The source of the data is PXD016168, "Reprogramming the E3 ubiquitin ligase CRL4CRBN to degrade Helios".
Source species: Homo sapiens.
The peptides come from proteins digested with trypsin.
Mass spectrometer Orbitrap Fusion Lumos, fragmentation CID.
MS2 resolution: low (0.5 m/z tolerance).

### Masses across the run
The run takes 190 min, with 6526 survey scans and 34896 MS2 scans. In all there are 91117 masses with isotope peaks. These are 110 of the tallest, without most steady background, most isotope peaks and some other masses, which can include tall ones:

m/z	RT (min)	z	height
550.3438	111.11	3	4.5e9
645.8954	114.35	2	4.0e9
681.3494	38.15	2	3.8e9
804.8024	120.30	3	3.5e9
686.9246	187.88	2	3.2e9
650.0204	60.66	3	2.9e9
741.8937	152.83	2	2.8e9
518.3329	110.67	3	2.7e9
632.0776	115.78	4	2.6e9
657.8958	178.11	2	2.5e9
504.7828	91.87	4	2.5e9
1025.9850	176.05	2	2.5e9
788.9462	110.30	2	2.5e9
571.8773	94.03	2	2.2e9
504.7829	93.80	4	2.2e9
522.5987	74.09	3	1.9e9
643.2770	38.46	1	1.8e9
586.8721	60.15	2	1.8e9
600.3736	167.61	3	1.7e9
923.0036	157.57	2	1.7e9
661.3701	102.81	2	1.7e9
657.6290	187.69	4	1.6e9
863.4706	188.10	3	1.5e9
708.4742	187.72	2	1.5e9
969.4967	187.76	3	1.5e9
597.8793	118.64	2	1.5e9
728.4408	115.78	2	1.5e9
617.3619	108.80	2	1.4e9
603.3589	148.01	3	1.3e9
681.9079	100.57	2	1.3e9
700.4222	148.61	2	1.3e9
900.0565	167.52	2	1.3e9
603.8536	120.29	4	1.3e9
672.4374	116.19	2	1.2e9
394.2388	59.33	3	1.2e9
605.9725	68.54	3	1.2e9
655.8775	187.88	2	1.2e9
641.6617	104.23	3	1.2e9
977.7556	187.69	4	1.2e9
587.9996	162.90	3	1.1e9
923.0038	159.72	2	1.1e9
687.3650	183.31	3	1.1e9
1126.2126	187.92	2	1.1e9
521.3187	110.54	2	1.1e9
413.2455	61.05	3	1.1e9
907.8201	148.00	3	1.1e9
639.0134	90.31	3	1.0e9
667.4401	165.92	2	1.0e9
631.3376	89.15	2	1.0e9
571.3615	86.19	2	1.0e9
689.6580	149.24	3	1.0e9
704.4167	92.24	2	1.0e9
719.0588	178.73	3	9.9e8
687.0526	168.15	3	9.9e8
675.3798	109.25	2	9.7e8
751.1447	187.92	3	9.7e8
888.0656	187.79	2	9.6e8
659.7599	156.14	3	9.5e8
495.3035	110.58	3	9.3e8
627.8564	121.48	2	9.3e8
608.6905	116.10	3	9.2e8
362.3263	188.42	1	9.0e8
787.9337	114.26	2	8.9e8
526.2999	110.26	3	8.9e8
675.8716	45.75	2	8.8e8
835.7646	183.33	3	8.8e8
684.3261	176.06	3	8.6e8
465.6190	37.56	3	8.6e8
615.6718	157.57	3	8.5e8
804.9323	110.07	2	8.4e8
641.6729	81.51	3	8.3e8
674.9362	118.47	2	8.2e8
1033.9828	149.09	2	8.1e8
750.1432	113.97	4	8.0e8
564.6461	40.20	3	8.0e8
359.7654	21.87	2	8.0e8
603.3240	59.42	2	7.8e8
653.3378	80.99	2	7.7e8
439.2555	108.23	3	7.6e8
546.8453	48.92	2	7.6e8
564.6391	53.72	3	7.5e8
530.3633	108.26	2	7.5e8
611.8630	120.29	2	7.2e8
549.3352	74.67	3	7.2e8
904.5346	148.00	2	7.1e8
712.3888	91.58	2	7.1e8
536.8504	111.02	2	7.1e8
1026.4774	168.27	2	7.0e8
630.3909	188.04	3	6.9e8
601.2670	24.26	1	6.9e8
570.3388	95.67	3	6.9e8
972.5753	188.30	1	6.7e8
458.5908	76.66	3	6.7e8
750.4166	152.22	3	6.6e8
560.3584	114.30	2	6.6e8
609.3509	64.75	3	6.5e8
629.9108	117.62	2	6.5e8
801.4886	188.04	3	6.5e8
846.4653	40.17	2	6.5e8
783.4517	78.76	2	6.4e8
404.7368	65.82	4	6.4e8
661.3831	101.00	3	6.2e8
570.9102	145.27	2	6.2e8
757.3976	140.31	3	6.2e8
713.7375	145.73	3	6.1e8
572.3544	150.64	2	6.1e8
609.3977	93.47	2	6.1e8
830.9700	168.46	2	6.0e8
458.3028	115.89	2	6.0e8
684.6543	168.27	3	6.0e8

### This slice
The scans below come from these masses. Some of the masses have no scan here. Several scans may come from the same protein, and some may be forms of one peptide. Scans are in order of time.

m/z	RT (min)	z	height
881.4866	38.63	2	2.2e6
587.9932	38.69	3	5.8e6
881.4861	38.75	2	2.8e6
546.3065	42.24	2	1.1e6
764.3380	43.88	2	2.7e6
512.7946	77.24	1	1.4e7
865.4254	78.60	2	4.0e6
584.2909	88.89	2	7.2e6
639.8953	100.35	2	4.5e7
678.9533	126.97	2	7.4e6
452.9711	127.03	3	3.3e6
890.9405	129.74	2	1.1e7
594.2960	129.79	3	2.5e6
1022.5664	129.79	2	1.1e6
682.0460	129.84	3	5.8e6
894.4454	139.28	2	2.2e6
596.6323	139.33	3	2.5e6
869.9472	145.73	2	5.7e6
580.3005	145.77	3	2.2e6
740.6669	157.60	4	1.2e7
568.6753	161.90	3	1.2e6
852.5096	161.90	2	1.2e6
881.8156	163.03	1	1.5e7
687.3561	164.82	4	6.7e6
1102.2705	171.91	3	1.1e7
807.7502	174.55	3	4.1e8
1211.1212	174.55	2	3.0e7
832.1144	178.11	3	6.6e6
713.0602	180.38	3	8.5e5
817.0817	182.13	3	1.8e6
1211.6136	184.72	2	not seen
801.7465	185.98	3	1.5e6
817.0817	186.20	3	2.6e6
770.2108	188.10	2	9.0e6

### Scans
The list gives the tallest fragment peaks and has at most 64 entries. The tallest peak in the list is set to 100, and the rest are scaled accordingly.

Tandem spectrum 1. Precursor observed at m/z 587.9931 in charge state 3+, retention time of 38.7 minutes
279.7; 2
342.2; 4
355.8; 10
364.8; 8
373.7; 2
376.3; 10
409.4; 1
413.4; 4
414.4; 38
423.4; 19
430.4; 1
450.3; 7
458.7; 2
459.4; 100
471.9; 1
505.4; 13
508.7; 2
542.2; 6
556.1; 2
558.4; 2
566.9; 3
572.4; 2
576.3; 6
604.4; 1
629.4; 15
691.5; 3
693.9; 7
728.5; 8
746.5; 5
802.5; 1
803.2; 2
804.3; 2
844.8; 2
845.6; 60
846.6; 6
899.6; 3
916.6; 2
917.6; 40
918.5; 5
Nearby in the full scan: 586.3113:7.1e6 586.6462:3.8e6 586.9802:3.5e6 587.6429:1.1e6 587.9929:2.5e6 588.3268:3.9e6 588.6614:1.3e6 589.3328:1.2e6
Candidate sequences:
  [+229.1629]-TVQSTVPEDAEK[+229.1629]	99%
Protein: Dedicator of cytokinesis protein 11 (DOCK11, Q5JSL3)
Peak labels:
376.3  y(1)
505.4  y(2)
576.3  y(3)
691.5  y(4)
917.6  y(6)
459.4  y(6)^2
430.4  b(2)
746.5  b(5)
845.6  b(6)
423.4  b(6)^2
629.4  b(10)^2
693.9  b(11)^2
899.6  y(6)-18
450.3  y(6)-18^2
728.5  b(5)-18
414.4  b(6)-18^2
846.6  b(6) 13C
918.5  y(6) 13C

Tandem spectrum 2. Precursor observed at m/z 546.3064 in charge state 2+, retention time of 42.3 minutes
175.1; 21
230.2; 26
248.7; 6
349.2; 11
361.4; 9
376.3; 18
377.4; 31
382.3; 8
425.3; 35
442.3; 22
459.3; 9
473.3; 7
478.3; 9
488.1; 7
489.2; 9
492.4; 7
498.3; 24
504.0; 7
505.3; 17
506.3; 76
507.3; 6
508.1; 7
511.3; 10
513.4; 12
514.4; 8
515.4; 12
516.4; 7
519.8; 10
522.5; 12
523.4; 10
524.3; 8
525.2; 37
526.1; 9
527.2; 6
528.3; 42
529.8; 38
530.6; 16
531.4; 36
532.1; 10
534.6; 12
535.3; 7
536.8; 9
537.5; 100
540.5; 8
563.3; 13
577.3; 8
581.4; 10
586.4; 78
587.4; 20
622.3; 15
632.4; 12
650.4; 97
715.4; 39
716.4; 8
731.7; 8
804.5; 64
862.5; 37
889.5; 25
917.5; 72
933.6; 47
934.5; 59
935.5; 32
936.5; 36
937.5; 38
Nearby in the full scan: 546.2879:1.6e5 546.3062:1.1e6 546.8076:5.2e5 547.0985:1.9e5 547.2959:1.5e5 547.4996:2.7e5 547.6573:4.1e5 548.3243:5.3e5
Candidate sequences:
  [+229.1629]-FEGSPGLR	99%
Protein: Pre-mRNA cleavage complex 2 protein Pcf11 (PCF11, O94913)
Peak labels:
175.1  y(1)
442.3  y(4)
586.4  y(6)
715.4  y(7)
377.4  b(1)
506.3  b(2)
563.3  b(3)
650.4  b(4)
804.5  b(6)
917.5  b(7)
511.3  y(5)-18
632.4  b(4)-18
349.2  a(1)
478.3  a(2)
889.5  a(7)
537.5  precursor-18^2
507.3  b(2) 13C
587.4  y(6) 13C
716.4  y(7) 13C

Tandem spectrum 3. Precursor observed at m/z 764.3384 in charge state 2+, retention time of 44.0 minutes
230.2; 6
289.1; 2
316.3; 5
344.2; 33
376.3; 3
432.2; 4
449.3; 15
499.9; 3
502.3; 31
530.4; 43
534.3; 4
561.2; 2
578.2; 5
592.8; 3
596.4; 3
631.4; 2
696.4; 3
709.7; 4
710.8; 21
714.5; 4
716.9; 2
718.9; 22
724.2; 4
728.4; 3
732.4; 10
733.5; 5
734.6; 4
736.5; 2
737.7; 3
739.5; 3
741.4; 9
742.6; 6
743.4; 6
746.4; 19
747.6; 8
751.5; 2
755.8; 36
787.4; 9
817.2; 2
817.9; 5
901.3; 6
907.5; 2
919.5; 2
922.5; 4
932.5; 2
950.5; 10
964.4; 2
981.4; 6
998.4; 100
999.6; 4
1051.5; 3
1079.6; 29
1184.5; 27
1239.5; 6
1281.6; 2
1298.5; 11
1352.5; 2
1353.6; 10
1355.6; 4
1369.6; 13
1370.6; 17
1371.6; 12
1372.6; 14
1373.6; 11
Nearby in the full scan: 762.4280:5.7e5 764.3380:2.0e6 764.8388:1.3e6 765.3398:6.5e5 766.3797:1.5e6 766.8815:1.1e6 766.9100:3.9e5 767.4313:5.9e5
Candidate sequences:
  [+229.1629]-NWPC[+57.0215]YEC[+57.0215]NR	99%
Protein: PR domain zinc finger protein 10 (PRDM10, Q9NQV6)
Peak labels:
289.1  y(2)
449.3  y(3)
578.2  y(4)
741.4  y(5)
901.3  y(6)
998.4  y(7)
499.9  y(7)^2
1184.5  y(8)
592.8  y(8)^2
344.2  b(1)
530.4  b(2)
787.4  b(4)
950.5  b(5)
1079.6  b(6)
1239.5  b(7)
1353.6  b(8)
432.2  y(3)-17
561.2  y(4)-17
981.4  y(7)-17
932.5  b(5)-18
316.3  a(1)
502.3  a(2)
922.5  a(5)
755.8  precursor-18^2

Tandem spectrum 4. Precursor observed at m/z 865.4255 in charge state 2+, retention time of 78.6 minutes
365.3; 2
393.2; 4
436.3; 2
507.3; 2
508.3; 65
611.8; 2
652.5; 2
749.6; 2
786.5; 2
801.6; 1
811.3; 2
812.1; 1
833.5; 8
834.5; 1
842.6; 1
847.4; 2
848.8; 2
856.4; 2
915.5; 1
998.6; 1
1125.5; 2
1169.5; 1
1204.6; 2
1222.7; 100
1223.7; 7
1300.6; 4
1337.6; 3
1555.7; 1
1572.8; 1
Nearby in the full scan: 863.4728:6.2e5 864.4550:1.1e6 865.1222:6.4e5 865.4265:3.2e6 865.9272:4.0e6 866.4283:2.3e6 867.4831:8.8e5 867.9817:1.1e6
Candidate sequences: unknown

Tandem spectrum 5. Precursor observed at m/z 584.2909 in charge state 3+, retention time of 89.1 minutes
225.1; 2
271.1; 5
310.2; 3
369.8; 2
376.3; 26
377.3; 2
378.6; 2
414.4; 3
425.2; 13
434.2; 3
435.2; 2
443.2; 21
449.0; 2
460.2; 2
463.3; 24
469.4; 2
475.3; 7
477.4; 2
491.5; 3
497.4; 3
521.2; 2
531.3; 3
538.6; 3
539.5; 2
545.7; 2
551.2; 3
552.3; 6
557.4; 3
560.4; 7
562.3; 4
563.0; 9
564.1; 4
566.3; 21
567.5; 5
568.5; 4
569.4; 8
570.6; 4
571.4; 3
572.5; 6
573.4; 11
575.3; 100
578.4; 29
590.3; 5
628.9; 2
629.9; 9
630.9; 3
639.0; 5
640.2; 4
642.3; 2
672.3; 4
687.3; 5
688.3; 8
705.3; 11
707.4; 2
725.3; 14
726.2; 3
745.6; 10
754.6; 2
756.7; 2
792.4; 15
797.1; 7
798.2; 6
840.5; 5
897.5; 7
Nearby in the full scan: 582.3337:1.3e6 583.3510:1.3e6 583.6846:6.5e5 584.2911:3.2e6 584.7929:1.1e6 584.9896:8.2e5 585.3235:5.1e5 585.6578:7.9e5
Candidate sequences: unknown

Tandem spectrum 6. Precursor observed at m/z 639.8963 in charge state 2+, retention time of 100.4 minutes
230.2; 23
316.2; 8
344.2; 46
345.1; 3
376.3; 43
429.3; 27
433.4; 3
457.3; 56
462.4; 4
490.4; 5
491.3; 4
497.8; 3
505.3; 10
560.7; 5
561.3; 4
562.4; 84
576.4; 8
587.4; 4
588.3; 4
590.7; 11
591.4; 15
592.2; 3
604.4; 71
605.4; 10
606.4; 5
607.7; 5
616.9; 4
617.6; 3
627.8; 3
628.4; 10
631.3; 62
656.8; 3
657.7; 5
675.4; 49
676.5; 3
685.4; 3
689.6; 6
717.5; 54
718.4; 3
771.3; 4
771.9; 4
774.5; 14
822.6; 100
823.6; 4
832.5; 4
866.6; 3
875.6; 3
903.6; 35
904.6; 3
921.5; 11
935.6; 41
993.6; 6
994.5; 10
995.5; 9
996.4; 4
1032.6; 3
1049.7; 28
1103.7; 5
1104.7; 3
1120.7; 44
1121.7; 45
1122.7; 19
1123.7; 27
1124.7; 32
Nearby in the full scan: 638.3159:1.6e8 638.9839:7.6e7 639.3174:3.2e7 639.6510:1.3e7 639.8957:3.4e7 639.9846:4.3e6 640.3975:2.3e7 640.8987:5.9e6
Candidate sequences:
  [+229.1629]-NIFLGEK[+229.1629]	99%
Protein: E3 ubiquitin-protein ligase pellino homolog 2 (PELI2, Q9HAT8) (or a close relative)
Peak labels:
376.3  y(1)
505.3  y(2)
562.4  y(3)
675.4  y(4)
822.6  y(5)
935.6  y(6)
344.2  b(1)
457.3  b(2)
604.4  b(3)
717.5  b(4)
774.5  b(5)
903.6  b(6)
587.4  b(3)-17
316.2  a(1)
429.3  a(2)
576.4  a(3)
689.6  a(4)
875.6  a(6)
631.3  precursor-18^2
605.4  b(3) 13C
676.5  y(4) 13C
718.4  b(4) 13C
823.6  y(5) 13C
904.6  b(6) 13C

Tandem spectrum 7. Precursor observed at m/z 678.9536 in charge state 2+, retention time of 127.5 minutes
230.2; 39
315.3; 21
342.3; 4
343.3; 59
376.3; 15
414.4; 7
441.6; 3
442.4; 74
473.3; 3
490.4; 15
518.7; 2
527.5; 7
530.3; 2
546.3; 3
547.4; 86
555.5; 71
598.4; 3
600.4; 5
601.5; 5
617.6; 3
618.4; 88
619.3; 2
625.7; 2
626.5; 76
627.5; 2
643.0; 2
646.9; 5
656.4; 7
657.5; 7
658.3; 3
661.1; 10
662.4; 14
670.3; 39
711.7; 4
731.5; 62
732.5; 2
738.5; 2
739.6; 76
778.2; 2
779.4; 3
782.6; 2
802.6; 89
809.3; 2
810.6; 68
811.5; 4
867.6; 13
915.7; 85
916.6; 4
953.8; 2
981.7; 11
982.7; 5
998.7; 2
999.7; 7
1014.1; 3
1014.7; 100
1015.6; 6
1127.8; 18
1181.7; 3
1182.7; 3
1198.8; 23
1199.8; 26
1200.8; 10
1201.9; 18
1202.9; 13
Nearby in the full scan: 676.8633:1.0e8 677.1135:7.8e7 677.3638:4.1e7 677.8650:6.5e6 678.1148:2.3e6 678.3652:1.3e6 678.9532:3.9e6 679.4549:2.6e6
Candidate sequences:
  [+229.1629]-IVIALAGNK[+229.1629]	99%
Protein: Ras-related protein Rab-5B (RAB5B, P61020) (or a close relative)
Peak labels:
376.3  y(1)
490.4  y(2)
547.4  y(3)
618.4  y(4)
731.5  y(5)
802.6  y(6)
915.7  y(7)
1014.7  y(8)
343.3  b(1)
442.4  b(2)
555.5  b(3)
626.5  b(4)
739.6  b(5)
810.6  b(6)
867.6  b(7)
981.7  b(8)
473.3  y(2)-17
530.3  y(3)-17
600.4  y(4)-18
315.3  a(1)
414.4  a(2)
527.5  a(3)
711.7  a(5)
782.6  a(6)
670.3  precursor-18^2
619.3  y(4) 13C
627.5  b(4) 13C
732.5  y(5) 13C
811.5  b(6) 13C
916.6  y(7) 13C
982.7  b(8) 13C
1015.6  y(8) 13C

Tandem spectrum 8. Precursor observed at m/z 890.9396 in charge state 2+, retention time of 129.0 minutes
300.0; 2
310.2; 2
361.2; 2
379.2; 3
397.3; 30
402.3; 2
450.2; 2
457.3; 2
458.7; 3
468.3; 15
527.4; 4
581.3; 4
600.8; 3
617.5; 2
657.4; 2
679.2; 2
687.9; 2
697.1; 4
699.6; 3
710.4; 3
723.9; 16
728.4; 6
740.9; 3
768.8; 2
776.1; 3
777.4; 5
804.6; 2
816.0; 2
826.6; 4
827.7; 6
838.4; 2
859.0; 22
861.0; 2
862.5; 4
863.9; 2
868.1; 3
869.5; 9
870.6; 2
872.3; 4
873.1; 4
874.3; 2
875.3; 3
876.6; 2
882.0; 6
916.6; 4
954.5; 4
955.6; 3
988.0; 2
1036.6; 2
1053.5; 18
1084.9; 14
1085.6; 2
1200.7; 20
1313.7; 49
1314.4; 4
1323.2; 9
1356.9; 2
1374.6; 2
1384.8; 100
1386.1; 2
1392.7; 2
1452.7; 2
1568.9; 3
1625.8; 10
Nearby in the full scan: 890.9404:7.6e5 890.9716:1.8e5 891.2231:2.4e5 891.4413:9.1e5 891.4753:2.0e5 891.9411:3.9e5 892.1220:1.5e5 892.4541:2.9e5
Candidate sequences:
  [+229.1629]-VQC[+57.0215]C[+57.0215]LYFIAPSGH	99%
Protein: Septin-7 (SEPTIN7, Q16181)
Peak labels:
397.3  y(4)
468.3  y(5)
581.3  y(6)
728.4  y(7)
1452.7  y(12)
777.4  b(4)
1053.5  b(6)
1200.7  b(7)
1313.7  b(8)
1384.8  b(9)
1568.9  b(11)
1625.8  b(12)
379.2  y(4)-18
710.4  y(7)-18
862.5  a(5)
882.0  precursor-18^2

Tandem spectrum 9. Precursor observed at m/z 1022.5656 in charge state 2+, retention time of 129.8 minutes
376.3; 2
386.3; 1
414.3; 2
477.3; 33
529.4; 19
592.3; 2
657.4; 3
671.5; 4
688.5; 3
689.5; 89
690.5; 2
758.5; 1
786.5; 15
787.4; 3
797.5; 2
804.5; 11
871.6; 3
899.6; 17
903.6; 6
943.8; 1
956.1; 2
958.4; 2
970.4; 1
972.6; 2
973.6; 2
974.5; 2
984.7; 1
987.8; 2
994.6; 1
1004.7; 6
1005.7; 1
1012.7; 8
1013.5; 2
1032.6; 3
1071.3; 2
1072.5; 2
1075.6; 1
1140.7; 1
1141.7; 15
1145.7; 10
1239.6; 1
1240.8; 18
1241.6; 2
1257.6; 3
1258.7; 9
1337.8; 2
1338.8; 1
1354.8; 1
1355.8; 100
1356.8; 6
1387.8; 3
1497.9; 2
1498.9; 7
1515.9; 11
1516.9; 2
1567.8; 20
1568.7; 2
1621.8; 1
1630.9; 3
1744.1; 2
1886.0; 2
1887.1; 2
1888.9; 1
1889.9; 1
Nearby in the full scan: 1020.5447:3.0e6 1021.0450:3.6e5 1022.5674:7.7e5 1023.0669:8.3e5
Candidate sequences:
  [+229.1629]-ALDQEIIEVDPDTK[+229.1629]	99%
Protein: Small ribosomal subunit protein eS17 (RPS17, P08708)
Peak labels:
376.3  y(1)
477.3  y(2)
689.5  y(4)
804.5  y(5)
903.6  y(6)
1032.6  y(7)
1145.7  y(8)
1258.7  y(9)
1387.8  y(10)
1515.9  y(11)
1630.9  y(12)
414.3  b(2)
529.4  b(3)
657.4  b(4)
786.5  b(5)
899.6  b(6)
1012.7  b(7)
1141.7  b(8)
1240.8  b(9)
1355.8  b(10)
1567.8  b(12)
671.5  y(4)-18
1497.9  y(11)-18
1498.9  y(11)-17
1337.8  b(10)-18
871.6  a(6)
690.5  y(4) 13C
1241.6  b(9) 13C
1356.8  b(10) 13C
1516.9  y(11) 13C
1568.7  b(12) 13C

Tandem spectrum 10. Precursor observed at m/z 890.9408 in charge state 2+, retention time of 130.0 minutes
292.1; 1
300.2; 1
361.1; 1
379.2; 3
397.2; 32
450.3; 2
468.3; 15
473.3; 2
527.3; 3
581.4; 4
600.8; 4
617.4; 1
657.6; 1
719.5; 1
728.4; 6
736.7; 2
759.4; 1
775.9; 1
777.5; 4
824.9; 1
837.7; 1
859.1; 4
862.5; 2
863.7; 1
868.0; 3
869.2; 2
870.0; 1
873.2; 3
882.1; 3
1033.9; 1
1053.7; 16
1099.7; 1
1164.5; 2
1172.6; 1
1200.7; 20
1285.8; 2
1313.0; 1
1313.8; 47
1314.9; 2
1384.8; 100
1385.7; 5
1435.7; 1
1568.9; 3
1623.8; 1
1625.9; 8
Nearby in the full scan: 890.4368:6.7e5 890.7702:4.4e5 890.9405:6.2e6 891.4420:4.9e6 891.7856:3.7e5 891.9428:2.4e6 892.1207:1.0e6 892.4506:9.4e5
Same precursor as scan 8. Shared peaks include that scan's b(8), b(9), b(11), b(12), y(4), y(5), y(6) and y(7).
Candidate sequences:
  [+229.1629]-VQC[+57.0215]C[+57.0215]LYFIAPSGH	99%
Protein: Septin-7 (SEPTIN7, Q16181)
Peak labels:
300.2  y(3)
397.2  y(4)
468.3  y(5)
581.4  y(6)
728.4  y(7)
777.5  b(4)
1053.7  b(6)
1200.7  b(7)
1313.8  b(8)
1384.8  b(9)
1568.9  b(11)
1625.9  b(12)
379.2  y(4)-18
862.5  a(5)
882.1  precursor-18^2
1314.9  b(8) 13C
1385.7  b(9) 13C

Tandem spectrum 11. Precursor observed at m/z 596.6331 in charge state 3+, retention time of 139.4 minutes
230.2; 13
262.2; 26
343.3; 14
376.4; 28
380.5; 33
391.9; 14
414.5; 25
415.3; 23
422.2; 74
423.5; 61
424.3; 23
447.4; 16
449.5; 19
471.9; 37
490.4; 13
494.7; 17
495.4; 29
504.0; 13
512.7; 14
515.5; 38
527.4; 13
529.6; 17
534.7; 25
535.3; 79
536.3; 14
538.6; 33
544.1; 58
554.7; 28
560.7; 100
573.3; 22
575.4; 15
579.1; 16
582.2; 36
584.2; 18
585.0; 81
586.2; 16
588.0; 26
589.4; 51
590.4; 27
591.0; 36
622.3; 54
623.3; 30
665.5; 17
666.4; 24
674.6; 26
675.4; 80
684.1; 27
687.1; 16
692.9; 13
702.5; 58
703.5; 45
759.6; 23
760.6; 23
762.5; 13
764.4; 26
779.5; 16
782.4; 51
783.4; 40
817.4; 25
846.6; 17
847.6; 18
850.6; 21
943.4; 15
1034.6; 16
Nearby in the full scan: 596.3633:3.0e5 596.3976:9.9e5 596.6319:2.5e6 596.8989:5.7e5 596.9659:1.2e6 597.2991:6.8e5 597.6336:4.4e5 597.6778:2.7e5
Candidate sequences:
  [+229.1629]-FLVLGSC[+57.0215]C[+57.0215]SLC[+57.0215]SR	99%
Protein: Cysteine-rich DPF motif domain-containing protein 1 (CDPF1, Q6NVV7)
Peak labels:
262.2  y(2)
422.2  y(3)
535.3  y(4)
622.3  y(5)
782.4  y(6)
391.9  y(6)^2
471.9  y(7)^2
515.5  y(8)^2
544.1  y(9)^2
490.4  b(2)
589.4  b(3)
702.5  b(4)
759.6  b(5)
846.6  b(6)
504.0  b(7)^2
684.1  b(10)^2
591.0  precursor-18^3
536.3  y(4) 13C

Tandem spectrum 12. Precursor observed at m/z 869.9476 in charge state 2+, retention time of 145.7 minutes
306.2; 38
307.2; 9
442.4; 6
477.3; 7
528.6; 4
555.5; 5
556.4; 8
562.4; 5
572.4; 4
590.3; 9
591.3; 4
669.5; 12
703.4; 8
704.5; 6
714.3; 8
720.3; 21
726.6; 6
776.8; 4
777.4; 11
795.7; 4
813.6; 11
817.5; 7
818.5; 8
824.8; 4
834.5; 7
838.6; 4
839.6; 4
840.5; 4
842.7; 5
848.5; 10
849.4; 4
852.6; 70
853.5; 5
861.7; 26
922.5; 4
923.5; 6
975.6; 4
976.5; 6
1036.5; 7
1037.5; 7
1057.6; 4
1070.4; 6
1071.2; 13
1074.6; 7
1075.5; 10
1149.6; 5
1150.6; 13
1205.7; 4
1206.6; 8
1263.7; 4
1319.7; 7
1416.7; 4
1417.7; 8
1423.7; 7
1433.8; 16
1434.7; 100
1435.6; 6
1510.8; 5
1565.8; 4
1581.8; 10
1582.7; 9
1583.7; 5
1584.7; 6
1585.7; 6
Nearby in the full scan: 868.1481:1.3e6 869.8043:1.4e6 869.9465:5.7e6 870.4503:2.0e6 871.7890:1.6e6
Candidate sequences:
  [+229.1629]-SC[+57.0215]ILNGTVMLDMR	99%
Protein: Sodium bicarbonate cotransporter 3 (SLC4A7, Q9Y6M7)
Peak labels:
306.2  y(2)
922.5  y(8)
1036.5  y(9)
1149.6  y(10)
477.3  b(2)
590.3  b(3)
703.4  b(4)
817.5  b(5)
975.6  b(7)
1074.6  b(8)
1205.7  b(9)
1433.8  b(11)
848.5  y(7)-17
572.4  b(3)-18
1057.6  b(8)-17
1416.7  b(11)-17
562.4  a(3)
861.7  precursor-17^2
591.3  b(3) 13C
849.4  y(7)-17 13C

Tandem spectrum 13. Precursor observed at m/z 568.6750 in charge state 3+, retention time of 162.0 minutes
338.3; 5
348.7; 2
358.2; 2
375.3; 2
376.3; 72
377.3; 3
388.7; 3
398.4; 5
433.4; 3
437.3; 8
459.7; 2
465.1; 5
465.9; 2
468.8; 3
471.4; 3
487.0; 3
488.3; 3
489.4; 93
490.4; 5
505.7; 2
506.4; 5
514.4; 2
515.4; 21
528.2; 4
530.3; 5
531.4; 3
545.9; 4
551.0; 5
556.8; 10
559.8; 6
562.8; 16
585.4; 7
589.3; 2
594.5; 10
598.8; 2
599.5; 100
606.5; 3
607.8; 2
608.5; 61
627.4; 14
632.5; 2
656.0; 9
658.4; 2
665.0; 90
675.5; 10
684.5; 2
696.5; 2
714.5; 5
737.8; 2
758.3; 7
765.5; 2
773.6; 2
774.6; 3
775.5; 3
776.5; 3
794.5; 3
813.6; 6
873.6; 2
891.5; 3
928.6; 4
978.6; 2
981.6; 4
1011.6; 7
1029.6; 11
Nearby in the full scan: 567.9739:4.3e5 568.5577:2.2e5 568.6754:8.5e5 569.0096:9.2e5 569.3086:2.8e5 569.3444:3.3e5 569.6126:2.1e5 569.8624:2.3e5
Candidate sequences:
  [+229.1629]-QIGVSVDTWLK[+229.1629]	99%
Protein: F-BAR and double SH3 domains protein 2 (FCHSD2, O94868)
Peak labels:
376.3  y(1)
489.4  y(2)
675.5  y(3)
776.5  y(4)
891.5  y(5)
627.4  b(4)
714.5  b(5)
813.6  b(6)
928.6  b(7)
1029.6  b(8)
515.4  b(8)^2
608.5  b(9)^2
665.0  b(10)^2
696.5  b(5)-18
1011.6  b(8)-18
656.0  b(10)-18^2
599.5  b(9)-18^2 or a(4)
562.8  precursor-18^3
377.3  y(1) 13C
490.4  y(2) 13C

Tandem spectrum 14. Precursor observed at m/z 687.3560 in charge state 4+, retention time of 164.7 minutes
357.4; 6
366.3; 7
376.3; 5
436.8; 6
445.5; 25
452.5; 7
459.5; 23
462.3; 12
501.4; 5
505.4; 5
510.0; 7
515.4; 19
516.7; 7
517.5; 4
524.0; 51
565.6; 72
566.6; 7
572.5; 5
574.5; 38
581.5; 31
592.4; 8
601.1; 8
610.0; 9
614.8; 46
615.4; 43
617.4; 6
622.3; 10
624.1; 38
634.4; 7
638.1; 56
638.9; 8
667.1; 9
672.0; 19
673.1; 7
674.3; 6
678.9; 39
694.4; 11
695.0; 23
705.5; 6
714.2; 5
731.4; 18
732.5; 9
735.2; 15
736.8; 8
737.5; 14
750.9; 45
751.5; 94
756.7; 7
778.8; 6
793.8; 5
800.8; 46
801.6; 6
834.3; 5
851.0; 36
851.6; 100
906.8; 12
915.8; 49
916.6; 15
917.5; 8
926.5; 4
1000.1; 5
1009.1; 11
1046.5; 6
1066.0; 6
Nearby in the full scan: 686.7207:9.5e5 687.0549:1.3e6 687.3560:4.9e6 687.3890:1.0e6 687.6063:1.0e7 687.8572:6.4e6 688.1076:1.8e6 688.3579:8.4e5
Candidate sequences:
  [+229.1629]-HYSNWETVLILEELRGDEGTR	99%
Protein: 5'-nucleotidase domain-containing protein 1 (NT5DC1, Q5TFE4)
Peak labels:
462.3  y(4)
634.4  y(6)
581.5  y(10)^2
638.1  y(11)^2
694.4  y(12)^2
750.9  y(13)^2
800.8  y(14)^2
851.0  y(15)^2
915.8  y(16)^2
617.4  b(3)
731.4  b(4)
366.3  b(4)^2
459.5  b(5)^2
1046.5  b(6)
524.0  b(6)^2
574.5  b(7)^2
624.1  b(8)^2
736.8  b(10)^2
732.5  b(4) 13C

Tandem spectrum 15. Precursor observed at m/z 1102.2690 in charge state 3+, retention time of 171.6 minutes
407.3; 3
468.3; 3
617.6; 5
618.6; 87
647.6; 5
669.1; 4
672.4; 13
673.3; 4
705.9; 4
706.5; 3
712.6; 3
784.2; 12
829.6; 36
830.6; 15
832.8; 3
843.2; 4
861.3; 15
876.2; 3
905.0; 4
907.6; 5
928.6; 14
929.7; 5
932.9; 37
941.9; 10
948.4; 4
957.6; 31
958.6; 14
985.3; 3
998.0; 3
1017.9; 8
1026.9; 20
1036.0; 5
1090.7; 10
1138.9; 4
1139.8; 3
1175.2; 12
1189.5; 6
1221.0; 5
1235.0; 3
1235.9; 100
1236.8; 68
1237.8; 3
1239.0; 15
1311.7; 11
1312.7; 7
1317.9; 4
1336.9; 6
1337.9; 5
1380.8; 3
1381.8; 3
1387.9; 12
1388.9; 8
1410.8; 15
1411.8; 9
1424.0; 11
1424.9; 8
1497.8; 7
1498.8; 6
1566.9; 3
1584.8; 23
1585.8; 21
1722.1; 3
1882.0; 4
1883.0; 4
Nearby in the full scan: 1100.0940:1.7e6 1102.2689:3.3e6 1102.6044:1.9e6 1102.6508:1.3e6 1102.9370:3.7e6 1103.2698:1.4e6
Candidate sequences:
  [+229.1629]-SPEEPSTPGTVVSSPSISTPPIVPDIQK[+229.1629]	99%
Protein: Pre-mRNA cleavage complex 2 protein Pcf11 (PCF11, O94913)
Peak labels:
617.6  y(3)
829.6  y(5)
928.6  y(6)
1138.9  y(8)
1235.9  y(9)
618.6  y(9)^2
1336.9  y(10)
669.1  y(10)^2
1424.0  y(11)
712.6  y(11)^2
861.3  y(14)^2
948.4  y(16)^2
1175.2  y(21)^2
672.4  b(4)
957.6  b(7)
1311.7  b(11)
1410.8  b(12)
1497.8  b(13)
1584.8  b(14)
1882.0  b(17)
941.9  b(17)^2
985.3  b(18)^2
1189.5  b(22)^2
1239.0  b(23)^2
1566.9  b(14)-18
784.2  b(14)-18^2
876.2  b(16)-18^2
932.9  b(17)-18^2
673.3  b(4) 13C
830.6  y(5) 13C
929.7  y(6) 13C
958.6  b(7) 13C
1139.8  y(8) 13C
1236.8  y(9) 13C
1312.7  b(11) 13C
1337.9  y(10) 13C
1411.8  b(12) 13C
1424.9  y(11) 13C
1498.8  b(13) 13C
1585.8  b(14) 13C
1883.0  b(17) 13C

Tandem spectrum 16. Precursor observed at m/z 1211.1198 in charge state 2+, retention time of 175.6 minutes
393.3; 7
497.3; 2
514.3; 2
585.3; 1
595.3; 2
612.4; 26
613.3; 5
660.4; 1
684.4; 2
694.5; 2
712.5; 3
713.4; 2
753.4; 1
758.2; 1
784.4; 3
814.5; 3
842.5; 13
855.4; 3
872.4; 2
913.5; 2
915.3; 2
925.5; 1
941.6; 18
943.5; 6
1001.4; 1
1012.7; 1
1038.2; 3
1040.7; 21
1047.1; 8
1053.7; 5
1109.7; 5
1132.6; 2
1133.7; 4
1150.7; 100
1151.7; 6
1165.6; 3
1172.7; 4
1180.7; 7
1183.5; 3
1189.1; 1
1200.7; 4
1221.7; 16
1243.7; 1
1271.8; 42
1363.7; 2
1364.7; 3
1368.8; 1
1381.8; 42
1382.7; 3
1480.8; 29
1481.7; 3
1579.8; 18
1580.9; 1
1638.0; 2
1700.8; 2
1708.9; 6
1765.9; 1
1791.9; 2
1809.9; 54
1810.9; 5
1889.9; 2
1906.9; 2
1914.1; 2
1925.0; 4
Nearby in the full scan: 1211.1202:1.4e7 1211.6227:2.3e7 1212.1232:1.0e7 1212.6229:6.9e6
Candidate sequences:
  [+229.1629]-VPADTEVVC[+57.0215]APPTAYIDFAR	99%
Protein: Triosephosphate isomerase (TPI1, P60174)
Peak labels:
393.3  y(3)
784.4  y(6)
1053.7  y(9)
1150.7  y(10)
1221.7  y(11)
1381.8  y(12)
1480.8  y(13)
1579.8  y(14)
1708.9  y(15)
1809.9  y(16)
1925.0  y(17)
1047.1  y(19)^2
612.4  b(4)
713.4  b(5)
842.5  b(6)
941.6  b(7)
1040.7  b(8)
1200.7  b(9)
1271.8  b(10)
1368.8  b(11)
1914.1  b(16)
1133.7  y(10)-17
1364.7  y(12)-17
1791.9  y(16)-18
1906.9  y(17)-18
1038.2  y(19)-18^2
814.5  a(6)
1172.7  a(9)
613.3  b(4) 13C
1151.7  y(10) 13C
1382.7  y(12) 13C
1481.7  y(13) 13C
1580.9  y(14) 13C
1810.9  y(16) 13C

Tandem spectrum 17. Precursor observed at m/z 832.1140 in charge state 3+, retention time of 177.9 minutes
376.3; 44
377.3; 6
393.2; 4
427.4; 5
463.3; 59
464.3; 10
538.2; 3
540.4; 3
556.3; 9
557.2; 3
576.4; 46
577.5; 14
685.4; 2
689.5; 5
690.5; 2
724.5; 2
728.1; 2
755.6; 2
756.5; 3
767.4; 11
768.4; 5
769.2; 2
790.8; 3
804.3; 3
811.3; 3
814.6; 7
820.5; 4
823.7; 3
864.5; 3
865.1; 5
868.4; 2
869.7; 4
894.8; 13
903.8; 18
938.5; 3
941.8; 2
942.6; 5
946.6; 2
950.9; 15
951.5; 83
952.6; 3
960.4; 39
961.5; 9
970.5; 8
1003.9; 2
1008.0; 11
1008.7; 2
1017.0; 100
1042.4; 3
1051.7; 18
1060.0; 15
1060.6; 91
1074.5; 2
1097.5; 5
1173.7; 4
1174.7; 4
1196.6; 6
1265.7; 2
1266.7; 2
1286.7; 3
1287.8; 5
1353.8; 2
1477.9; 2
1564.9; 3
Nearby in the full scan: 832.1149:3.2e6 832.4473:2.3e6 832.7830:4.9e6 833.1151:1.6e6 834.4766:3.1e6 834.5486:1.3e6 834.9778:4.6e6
Candidate sequences:
  TAGYYPNPPLVLSSDETLISK[+229.1629]	99%
Protein: 5'-nucleotidase domain-containing protein 1 (NT5DC1, Q5TFE4)
Peak labels:
376.3  y(1)
463.3  y(2)
576.4  y(3)
689.5  y(4)
1051.7  y(17)^2
393.2  b(4)
556.3  b(5)
767.4  b(7)
1074.5  b(10)
1173.7  b(11)
1286.7  b(12)
903.8  b(17)^2
960.4  b(18)^2
1017.0  b(19)^2
1060.0  b(20)^2
950.9  b(18)-18^2
894.8  b(17)-18^2 or b(17)-17^2
1008.0  b(19)-18^2 or b(19)-17^2
377.3  y(1) 13C
464.3  y(2) 13C
557.2  b(5) 13C
577.5  y(3) 13C
690.5  y(4) 13C
768.4  b(7) 13C

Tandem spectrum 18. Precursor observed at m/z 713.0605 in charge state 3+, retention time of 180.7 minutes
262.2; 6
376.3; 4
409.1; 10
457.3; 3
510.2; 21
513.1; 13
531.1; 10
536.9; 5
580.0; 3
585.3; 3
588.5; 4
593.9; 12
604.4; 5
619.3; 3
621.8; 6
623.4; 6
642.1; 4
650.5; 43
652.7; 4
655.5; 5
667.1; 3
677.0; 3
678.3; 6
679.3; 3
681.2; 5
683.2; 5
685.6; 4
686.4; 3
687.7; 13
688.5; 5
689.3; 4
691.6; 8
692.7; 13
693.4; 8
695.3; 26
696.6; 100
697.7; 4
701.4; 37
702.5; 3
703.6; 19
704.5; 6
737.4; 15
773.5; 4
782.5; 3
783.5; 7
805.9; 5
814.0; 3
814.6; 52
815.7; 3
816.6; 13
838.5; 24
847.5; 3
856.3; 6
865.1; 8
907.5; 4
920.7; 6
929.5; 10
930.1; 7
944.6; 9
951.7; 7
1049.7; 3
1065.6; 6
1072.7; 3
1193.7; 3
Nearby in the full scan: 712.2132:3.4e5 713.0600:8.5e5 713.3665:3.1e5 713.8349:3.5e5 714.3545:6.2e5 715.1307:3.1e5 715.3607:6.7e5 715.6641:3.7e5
Candidate sequences:
  [+229.1629]-NIFVLQQNLTNITM[+15.9949]SR	99%
Protein: Exocyst complex component 4 (EXOC4, Q96A65)
Peak labels:
262.2  y(2)
409.1  y(3)
510.2  y(4)
623.4  y(5)
737.4  y(6)
838.5  y(7)
951.7  y(8)
1065.6  y(9)
1193.7  y(10)
457.3  b(2)
604.4  b(3)
703.6  b(4)
816.6  b(5)
944.6  b(6)
1072.7  b(7)
593.9  b(8)^2
650.5  b(9)^2
701.4  b(10)^2
814.6  b(12)^2
865.1  b(13)^2
929.5  b(14)-18^2
704.5  b(4) 13C

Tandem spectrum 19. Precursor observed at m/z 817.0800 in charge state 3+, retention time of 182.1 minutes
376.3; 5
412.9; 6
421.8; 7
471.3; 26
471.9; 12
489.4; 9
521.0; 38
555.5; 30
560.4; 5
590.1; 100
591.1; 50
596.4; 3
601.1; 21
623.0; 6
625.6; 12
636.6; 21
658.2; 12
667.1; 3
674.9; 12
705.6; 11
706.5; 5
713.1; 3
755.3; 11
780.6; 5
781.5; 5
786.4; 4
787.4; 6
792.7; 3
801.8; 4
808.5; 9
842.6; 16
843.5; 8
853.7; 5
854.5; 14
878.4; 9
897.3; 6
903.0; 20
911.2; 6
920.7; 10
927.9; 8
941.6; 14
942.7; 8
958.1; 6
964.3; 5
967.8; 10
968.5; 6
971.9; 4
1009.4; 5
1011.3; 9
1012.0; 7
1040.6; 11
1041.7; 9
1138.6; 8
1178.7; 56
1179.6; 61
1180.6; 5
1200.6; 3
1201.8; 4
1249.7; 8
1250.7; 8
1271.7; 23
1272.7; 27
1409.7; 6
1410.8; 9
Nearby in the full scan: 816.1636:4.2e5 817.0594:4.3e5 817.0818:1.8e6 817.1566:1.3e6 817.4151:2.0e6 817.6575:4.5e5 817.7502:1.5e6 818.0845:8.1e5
Candidate sequences:
  [+229.1629]-VPADTEVVC[+57.0215]APPT[+27.9949]AYIDFAR	35%
Protein: Triosephosphate isomerase (TPI1, P60174), if the peptide is right
Peak labels:
1178.7  y(10)
590.1  y(10)^2
1249.7  y(11)
625.6  y(11)^2
1409.7  y(12)
705.6  y(12)^2
755.3  y(13)^2
842.6  b(6)
941.6  b(7)
471.3  b(7)^2
1040.6  b(8)
521.0  b(8)^2
1200.6  b(9)
601.1  b(9)^2
1271.7  b(10)
636.6  b(10)^2
376.3  y(3)-17
843.5  b(6) 13C
942.7  b(7) 13C
1041.7  b(8) 13C

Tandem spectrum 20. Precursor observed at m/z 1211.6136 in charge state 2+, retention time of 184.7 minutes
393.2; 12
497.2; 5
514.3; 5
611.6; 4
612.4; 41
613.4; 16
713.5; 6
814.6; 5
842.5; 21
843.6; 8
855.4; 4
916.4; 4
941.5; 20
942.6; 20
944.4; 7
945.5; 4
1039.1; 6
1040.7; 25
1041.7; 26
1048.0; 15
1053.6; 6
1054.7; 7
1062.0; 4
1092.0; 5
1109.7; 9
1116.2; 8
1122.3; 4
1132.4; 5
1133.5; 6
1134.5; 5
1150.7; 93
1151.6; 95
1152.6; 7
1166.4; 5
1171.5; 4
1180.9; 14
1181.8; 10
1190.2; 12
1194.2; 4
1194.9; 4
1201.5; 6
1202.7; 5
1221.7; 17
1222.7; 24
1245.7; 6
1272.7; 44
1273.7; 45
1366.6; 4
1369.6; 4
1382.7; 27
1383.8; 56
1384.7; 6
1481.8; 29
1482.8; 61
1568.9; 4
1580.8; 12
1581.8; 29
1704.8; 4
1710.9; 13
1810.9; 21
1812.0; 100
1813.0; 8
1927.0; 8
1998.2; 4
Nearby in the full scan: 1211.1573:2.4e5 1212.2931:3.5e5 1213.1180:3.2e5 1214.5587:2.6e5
Candidate sequences: unassigned

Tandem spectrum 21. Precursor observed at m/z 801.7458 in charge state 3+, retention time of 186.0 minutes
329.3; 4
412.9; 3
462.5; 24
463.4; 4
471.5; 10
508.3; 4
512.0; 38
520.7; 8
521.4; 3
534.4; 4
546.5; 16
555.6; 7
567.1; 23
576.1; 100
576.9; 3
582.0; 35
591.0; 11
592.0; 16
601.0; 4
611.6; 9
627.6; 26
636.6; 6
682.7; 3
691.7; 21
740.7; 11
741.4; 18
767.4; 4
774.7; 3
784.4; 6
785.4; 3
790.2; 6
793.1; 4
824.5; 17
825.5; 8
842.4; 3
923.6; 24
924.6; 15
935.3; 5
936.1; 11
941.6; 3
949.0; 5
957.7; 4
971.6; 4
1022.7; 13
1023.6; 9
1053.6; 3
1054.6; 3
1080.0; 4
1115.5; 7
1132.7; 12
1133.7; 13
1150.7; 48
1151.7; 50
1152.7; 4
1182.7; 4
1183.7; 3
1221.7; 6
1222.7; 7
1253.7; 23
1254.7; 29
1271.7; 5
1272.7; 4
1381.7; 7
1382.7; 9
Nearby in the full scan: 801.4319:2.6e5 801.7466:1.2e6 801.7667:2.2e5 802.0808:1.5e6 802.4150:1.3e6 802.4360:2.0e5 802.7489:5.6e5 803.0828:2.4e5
Candidate sequences:
  [+229.1629]-VPAD[-18.0106]TEVVC[+57.0215]APPTAYIDFAR	15%
  [+229.1629]-VPADT[-18.0106]EVVC[+57.0215]APPTAYIDFAR	15%
  [+229.1629]-VPADTE[-18.0106]VVC[+57.0215]APPTAYIDFAR	5%
Protein: Triosephosphate isomerase (TPI1, P60174), if the peptide is right
Peak labels (best match):
508.3  y(4)
784.4  y(6)
1053.6  y(9)
1150.7  y(10)
576.1  y(10)^2
1221.7  y(11)
611.6  y(11)^2
1381.7  y(12)
691.7  y(12)^2
740.7  y(13)^2
329.3  b(1)
824.5  b(6)
923.6  b(7)
462.5  b(7)^2
1022.7  b(8)
512.0  b(8)^2
1182.7  b(9)
592.0  b(9)^2
1253.7  b(10)
627.6  b(10)^2
767.4  y(6)-17
1133.7  y(10)-17
785.4  y(6) 13C
825.5  b(6) 13C
924.6  b(7) 13C
1023.6  b(8) 13C
1183.7  b(9) 13C

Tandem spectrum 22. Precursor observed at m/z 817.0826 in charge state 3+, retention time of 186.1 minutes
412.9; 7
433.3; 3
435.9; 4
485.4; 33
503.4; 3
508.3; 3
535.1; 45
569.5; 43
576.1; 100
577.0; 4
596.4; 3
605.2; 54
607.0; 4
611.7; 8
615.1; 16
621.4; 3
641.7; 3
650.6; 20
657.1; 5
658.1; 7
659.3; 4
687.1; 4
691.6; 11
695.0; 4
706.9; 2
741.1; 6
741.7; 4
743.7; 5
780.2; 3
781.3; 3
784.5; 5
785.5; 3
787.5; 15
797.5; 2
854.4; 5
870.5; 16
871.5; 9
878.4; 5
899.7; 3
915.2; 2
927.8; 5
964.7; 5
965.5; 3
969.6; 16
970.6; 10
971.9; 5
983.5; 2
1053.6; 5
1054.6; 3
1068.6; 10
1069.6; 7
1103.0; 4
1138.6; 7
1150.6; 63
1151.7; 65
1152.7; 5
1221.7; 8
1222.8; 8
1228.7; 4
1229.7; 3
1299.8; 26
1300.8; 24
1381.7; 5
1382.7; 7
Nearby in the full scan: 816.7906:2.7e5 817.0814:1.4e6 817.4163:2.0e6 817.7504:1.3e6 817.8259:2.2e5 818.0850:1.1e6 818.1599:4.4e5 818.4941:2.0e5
Against scan 16, this peptide measures about 28.00 Da heavier. Recurring here: scan 16's y(6), y(9), y(10), y(11) and y(12). Moved by the same mass: that scan's b(6) to 870.5, b(7) to 969.6, b(8) to 1068.6, b(9) to 1228.7, b(10) to 1299.8.
Candidate sequences:
  [+229.1629]-VPADT[+27.9949]EVVC[+57.0215]APPTAYIDFAR	80%
Protein: Triosephosphate isomerase (TPI1, P60174), if the peptide is right
Peak labels:
508.3  y(4)
621.4  y(5)
784.5  y(6)
1053.6  y(9)
1150.6  y(10)
576.1  y(10)^2
1221.7  y(11)
611.7  y(11)^2
1381.7  y(12)
691.6  y(12)^2
741.1  y(13)^2
870.5  b(6)
969.6  b(7)
485.4  b(7)^2
1068.6  b(8)
535.1  b(8)^2
1228.7  b(9)
615.1  b(9)^2
1299.8  b(10)
650.6  b(10)^2
915.2  b(15)^2
785.5  y(6) 13C
871.5  b(6) 13C
970.6  b(7) 13C
1054.6  y(9) 13C
1069.6  b(8) 13C
1229.7  b(9) 13C
1300.8  b(10) 13C

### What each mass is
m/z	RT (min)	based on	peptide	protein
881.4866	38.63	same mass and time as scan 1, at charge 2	[+229.1629]-TVQSTVPEDAEK[+229.1629]	DOCK11
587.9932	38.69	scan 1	[+229.1629]-TVQSTVPEDAEK[+229.1629]	DOCK11
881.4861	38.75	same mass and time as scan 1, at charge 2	[+229.1629]-TVQSTVPEDAEK[+229.1629]	DOCK11
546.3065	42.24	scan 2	[+229.1629]-FEGSPGLR	PCF11
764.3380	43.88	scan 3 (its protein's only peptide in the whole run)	[+229.1629]-NWPC[+57.0215]YEC[+57.0215]NR	PRDM10 (rests on one peptide)
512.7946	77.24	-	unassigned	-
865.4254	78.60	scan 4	unassigned	-
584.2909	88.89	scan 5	unassigned	-
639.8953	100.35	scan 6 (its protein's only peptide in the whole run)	[+229.1629]-NIFLGEK[+229.1629]	PELI2 (or a close relative) (rests on one peptide)
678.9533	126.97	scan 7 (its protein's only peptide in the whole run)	[+229.1629]-IVIALAGNK[+229.1629]	RAB5B (or a close relative) (rests on one peptide)
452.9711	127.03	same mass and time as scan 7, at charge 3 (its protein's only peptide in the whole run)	[+229.1629]-IVIALAGNK[+229.1629]	RAB5B (or a close relative) (rests on one peptide)
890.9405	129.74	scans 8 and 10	[+229.1629]-VQC[+57.0215]C[+57.0215]LYFIAPSGH	SEPTIN7
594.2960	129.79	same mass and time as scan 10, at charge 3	[+229.1629]-VQC[+57.0215]C[+57.0215]LYFIAPSGH	SEPTIN7
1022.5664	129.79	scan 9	[+229.1629]-ALDQEIIEVDPDTK[+229.1629]	RPS17
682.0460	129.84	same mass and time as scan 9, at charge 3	[+229.1629]-ALDQEIIEVDPDTK[+229.1629]	RPS17
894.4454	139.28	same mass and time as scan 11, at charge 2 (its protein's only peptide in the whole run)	[+229.1629]-FLVLGSC[+57.0215]C[+57.0215]SLC[+57.0215]SR	CDPF1 (rests on one peptide)
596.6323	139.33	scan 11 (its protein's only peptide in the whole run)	[+229.1629]-FLVLGSC[+57.0215]C[+57.0215]SLC[+57.0215]SR	CDPF1 (rests on one peptide)
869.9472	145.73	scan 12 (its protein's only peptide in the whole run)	[+229.1629]-SC[+57.0215]ILNGTVMLDMR	SLC4A7 (rests on one peptide)
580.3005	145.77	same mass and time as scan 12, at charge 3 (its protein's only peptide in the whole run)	[+229.1629]-SC[+57.0215]ILNGTVMLDMR	SLC4A7 (rests on one peptide)
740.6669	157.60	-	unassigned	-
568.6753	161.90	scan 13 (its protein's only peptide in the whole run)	[+229.1629]-QIGVSVDTWLK[+229.1629]	FCHSD2 (rests on one peptide)
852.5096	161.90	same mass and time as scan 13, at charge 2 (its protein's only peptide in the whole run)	[+229.1629]-QIGVSVDTWLK[+229.1629]	FCHSD2 (rests on one peptide)
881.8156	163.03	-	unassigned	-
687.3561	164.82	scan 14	[+229.1629]-HYSNWETVLILEELRGDEGTR	NT5DC1
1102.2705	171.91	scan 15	[+229.1629]-SPEEPSTPGTVVSSPSISTPPIVPDIQK[+229.1629]	PCF11
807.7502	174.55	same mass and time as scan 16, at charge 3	[+229.1629]-VPADTEVVC[+57.0215]APPTAYIDFAR	TPI1
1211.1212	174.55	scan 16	[+229.1629]-VPADTEVVC[+57.0215]APPTAYIDFAR	TPI1
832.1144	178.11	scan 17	TAGYYPNPPLVLSSDETLISK[+229.1629]	NT5DC1
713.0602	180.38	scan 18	[+229.1629]-NIFVLQQNLTNITM[+15.9949]SR	EXOC4
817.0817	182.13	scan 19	[+229.1629]-VPADTEVVC[+57.0215]APPT[+27.9949]AYIDFAR (only a guess)	TPI1, if the peptide is right
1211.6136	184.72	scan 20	unassigned	-
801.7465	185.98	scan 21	[+229.1629]-VPAD[-18.0106]TEVVC[+57.0215]APPTAYIDFAR (only a guess)	TPI1, if the peptide is right
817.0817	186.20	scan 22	[+229.1629]-VPADT[+27.9949]EVVC[+57.0215]APPTAYIDFAR (uncertain)	TPI1, if the peptide is right
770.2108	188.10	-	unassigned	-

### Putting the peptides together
- Scans 2 and 15: 2 peptides of Pre-mRNA cleavage complex 2 protein Pcf11 (PCF11, O94913). These scans cover residues 169-196 and 848-855 of its 1555 residues.
- Scans 14 and 17: 2 peptides of 5'-nucleotidase domain-containing protein 1 (NT5DC1, Q5TFE4). These scans cover residues 324-344 and 435-455 of its 455 residues.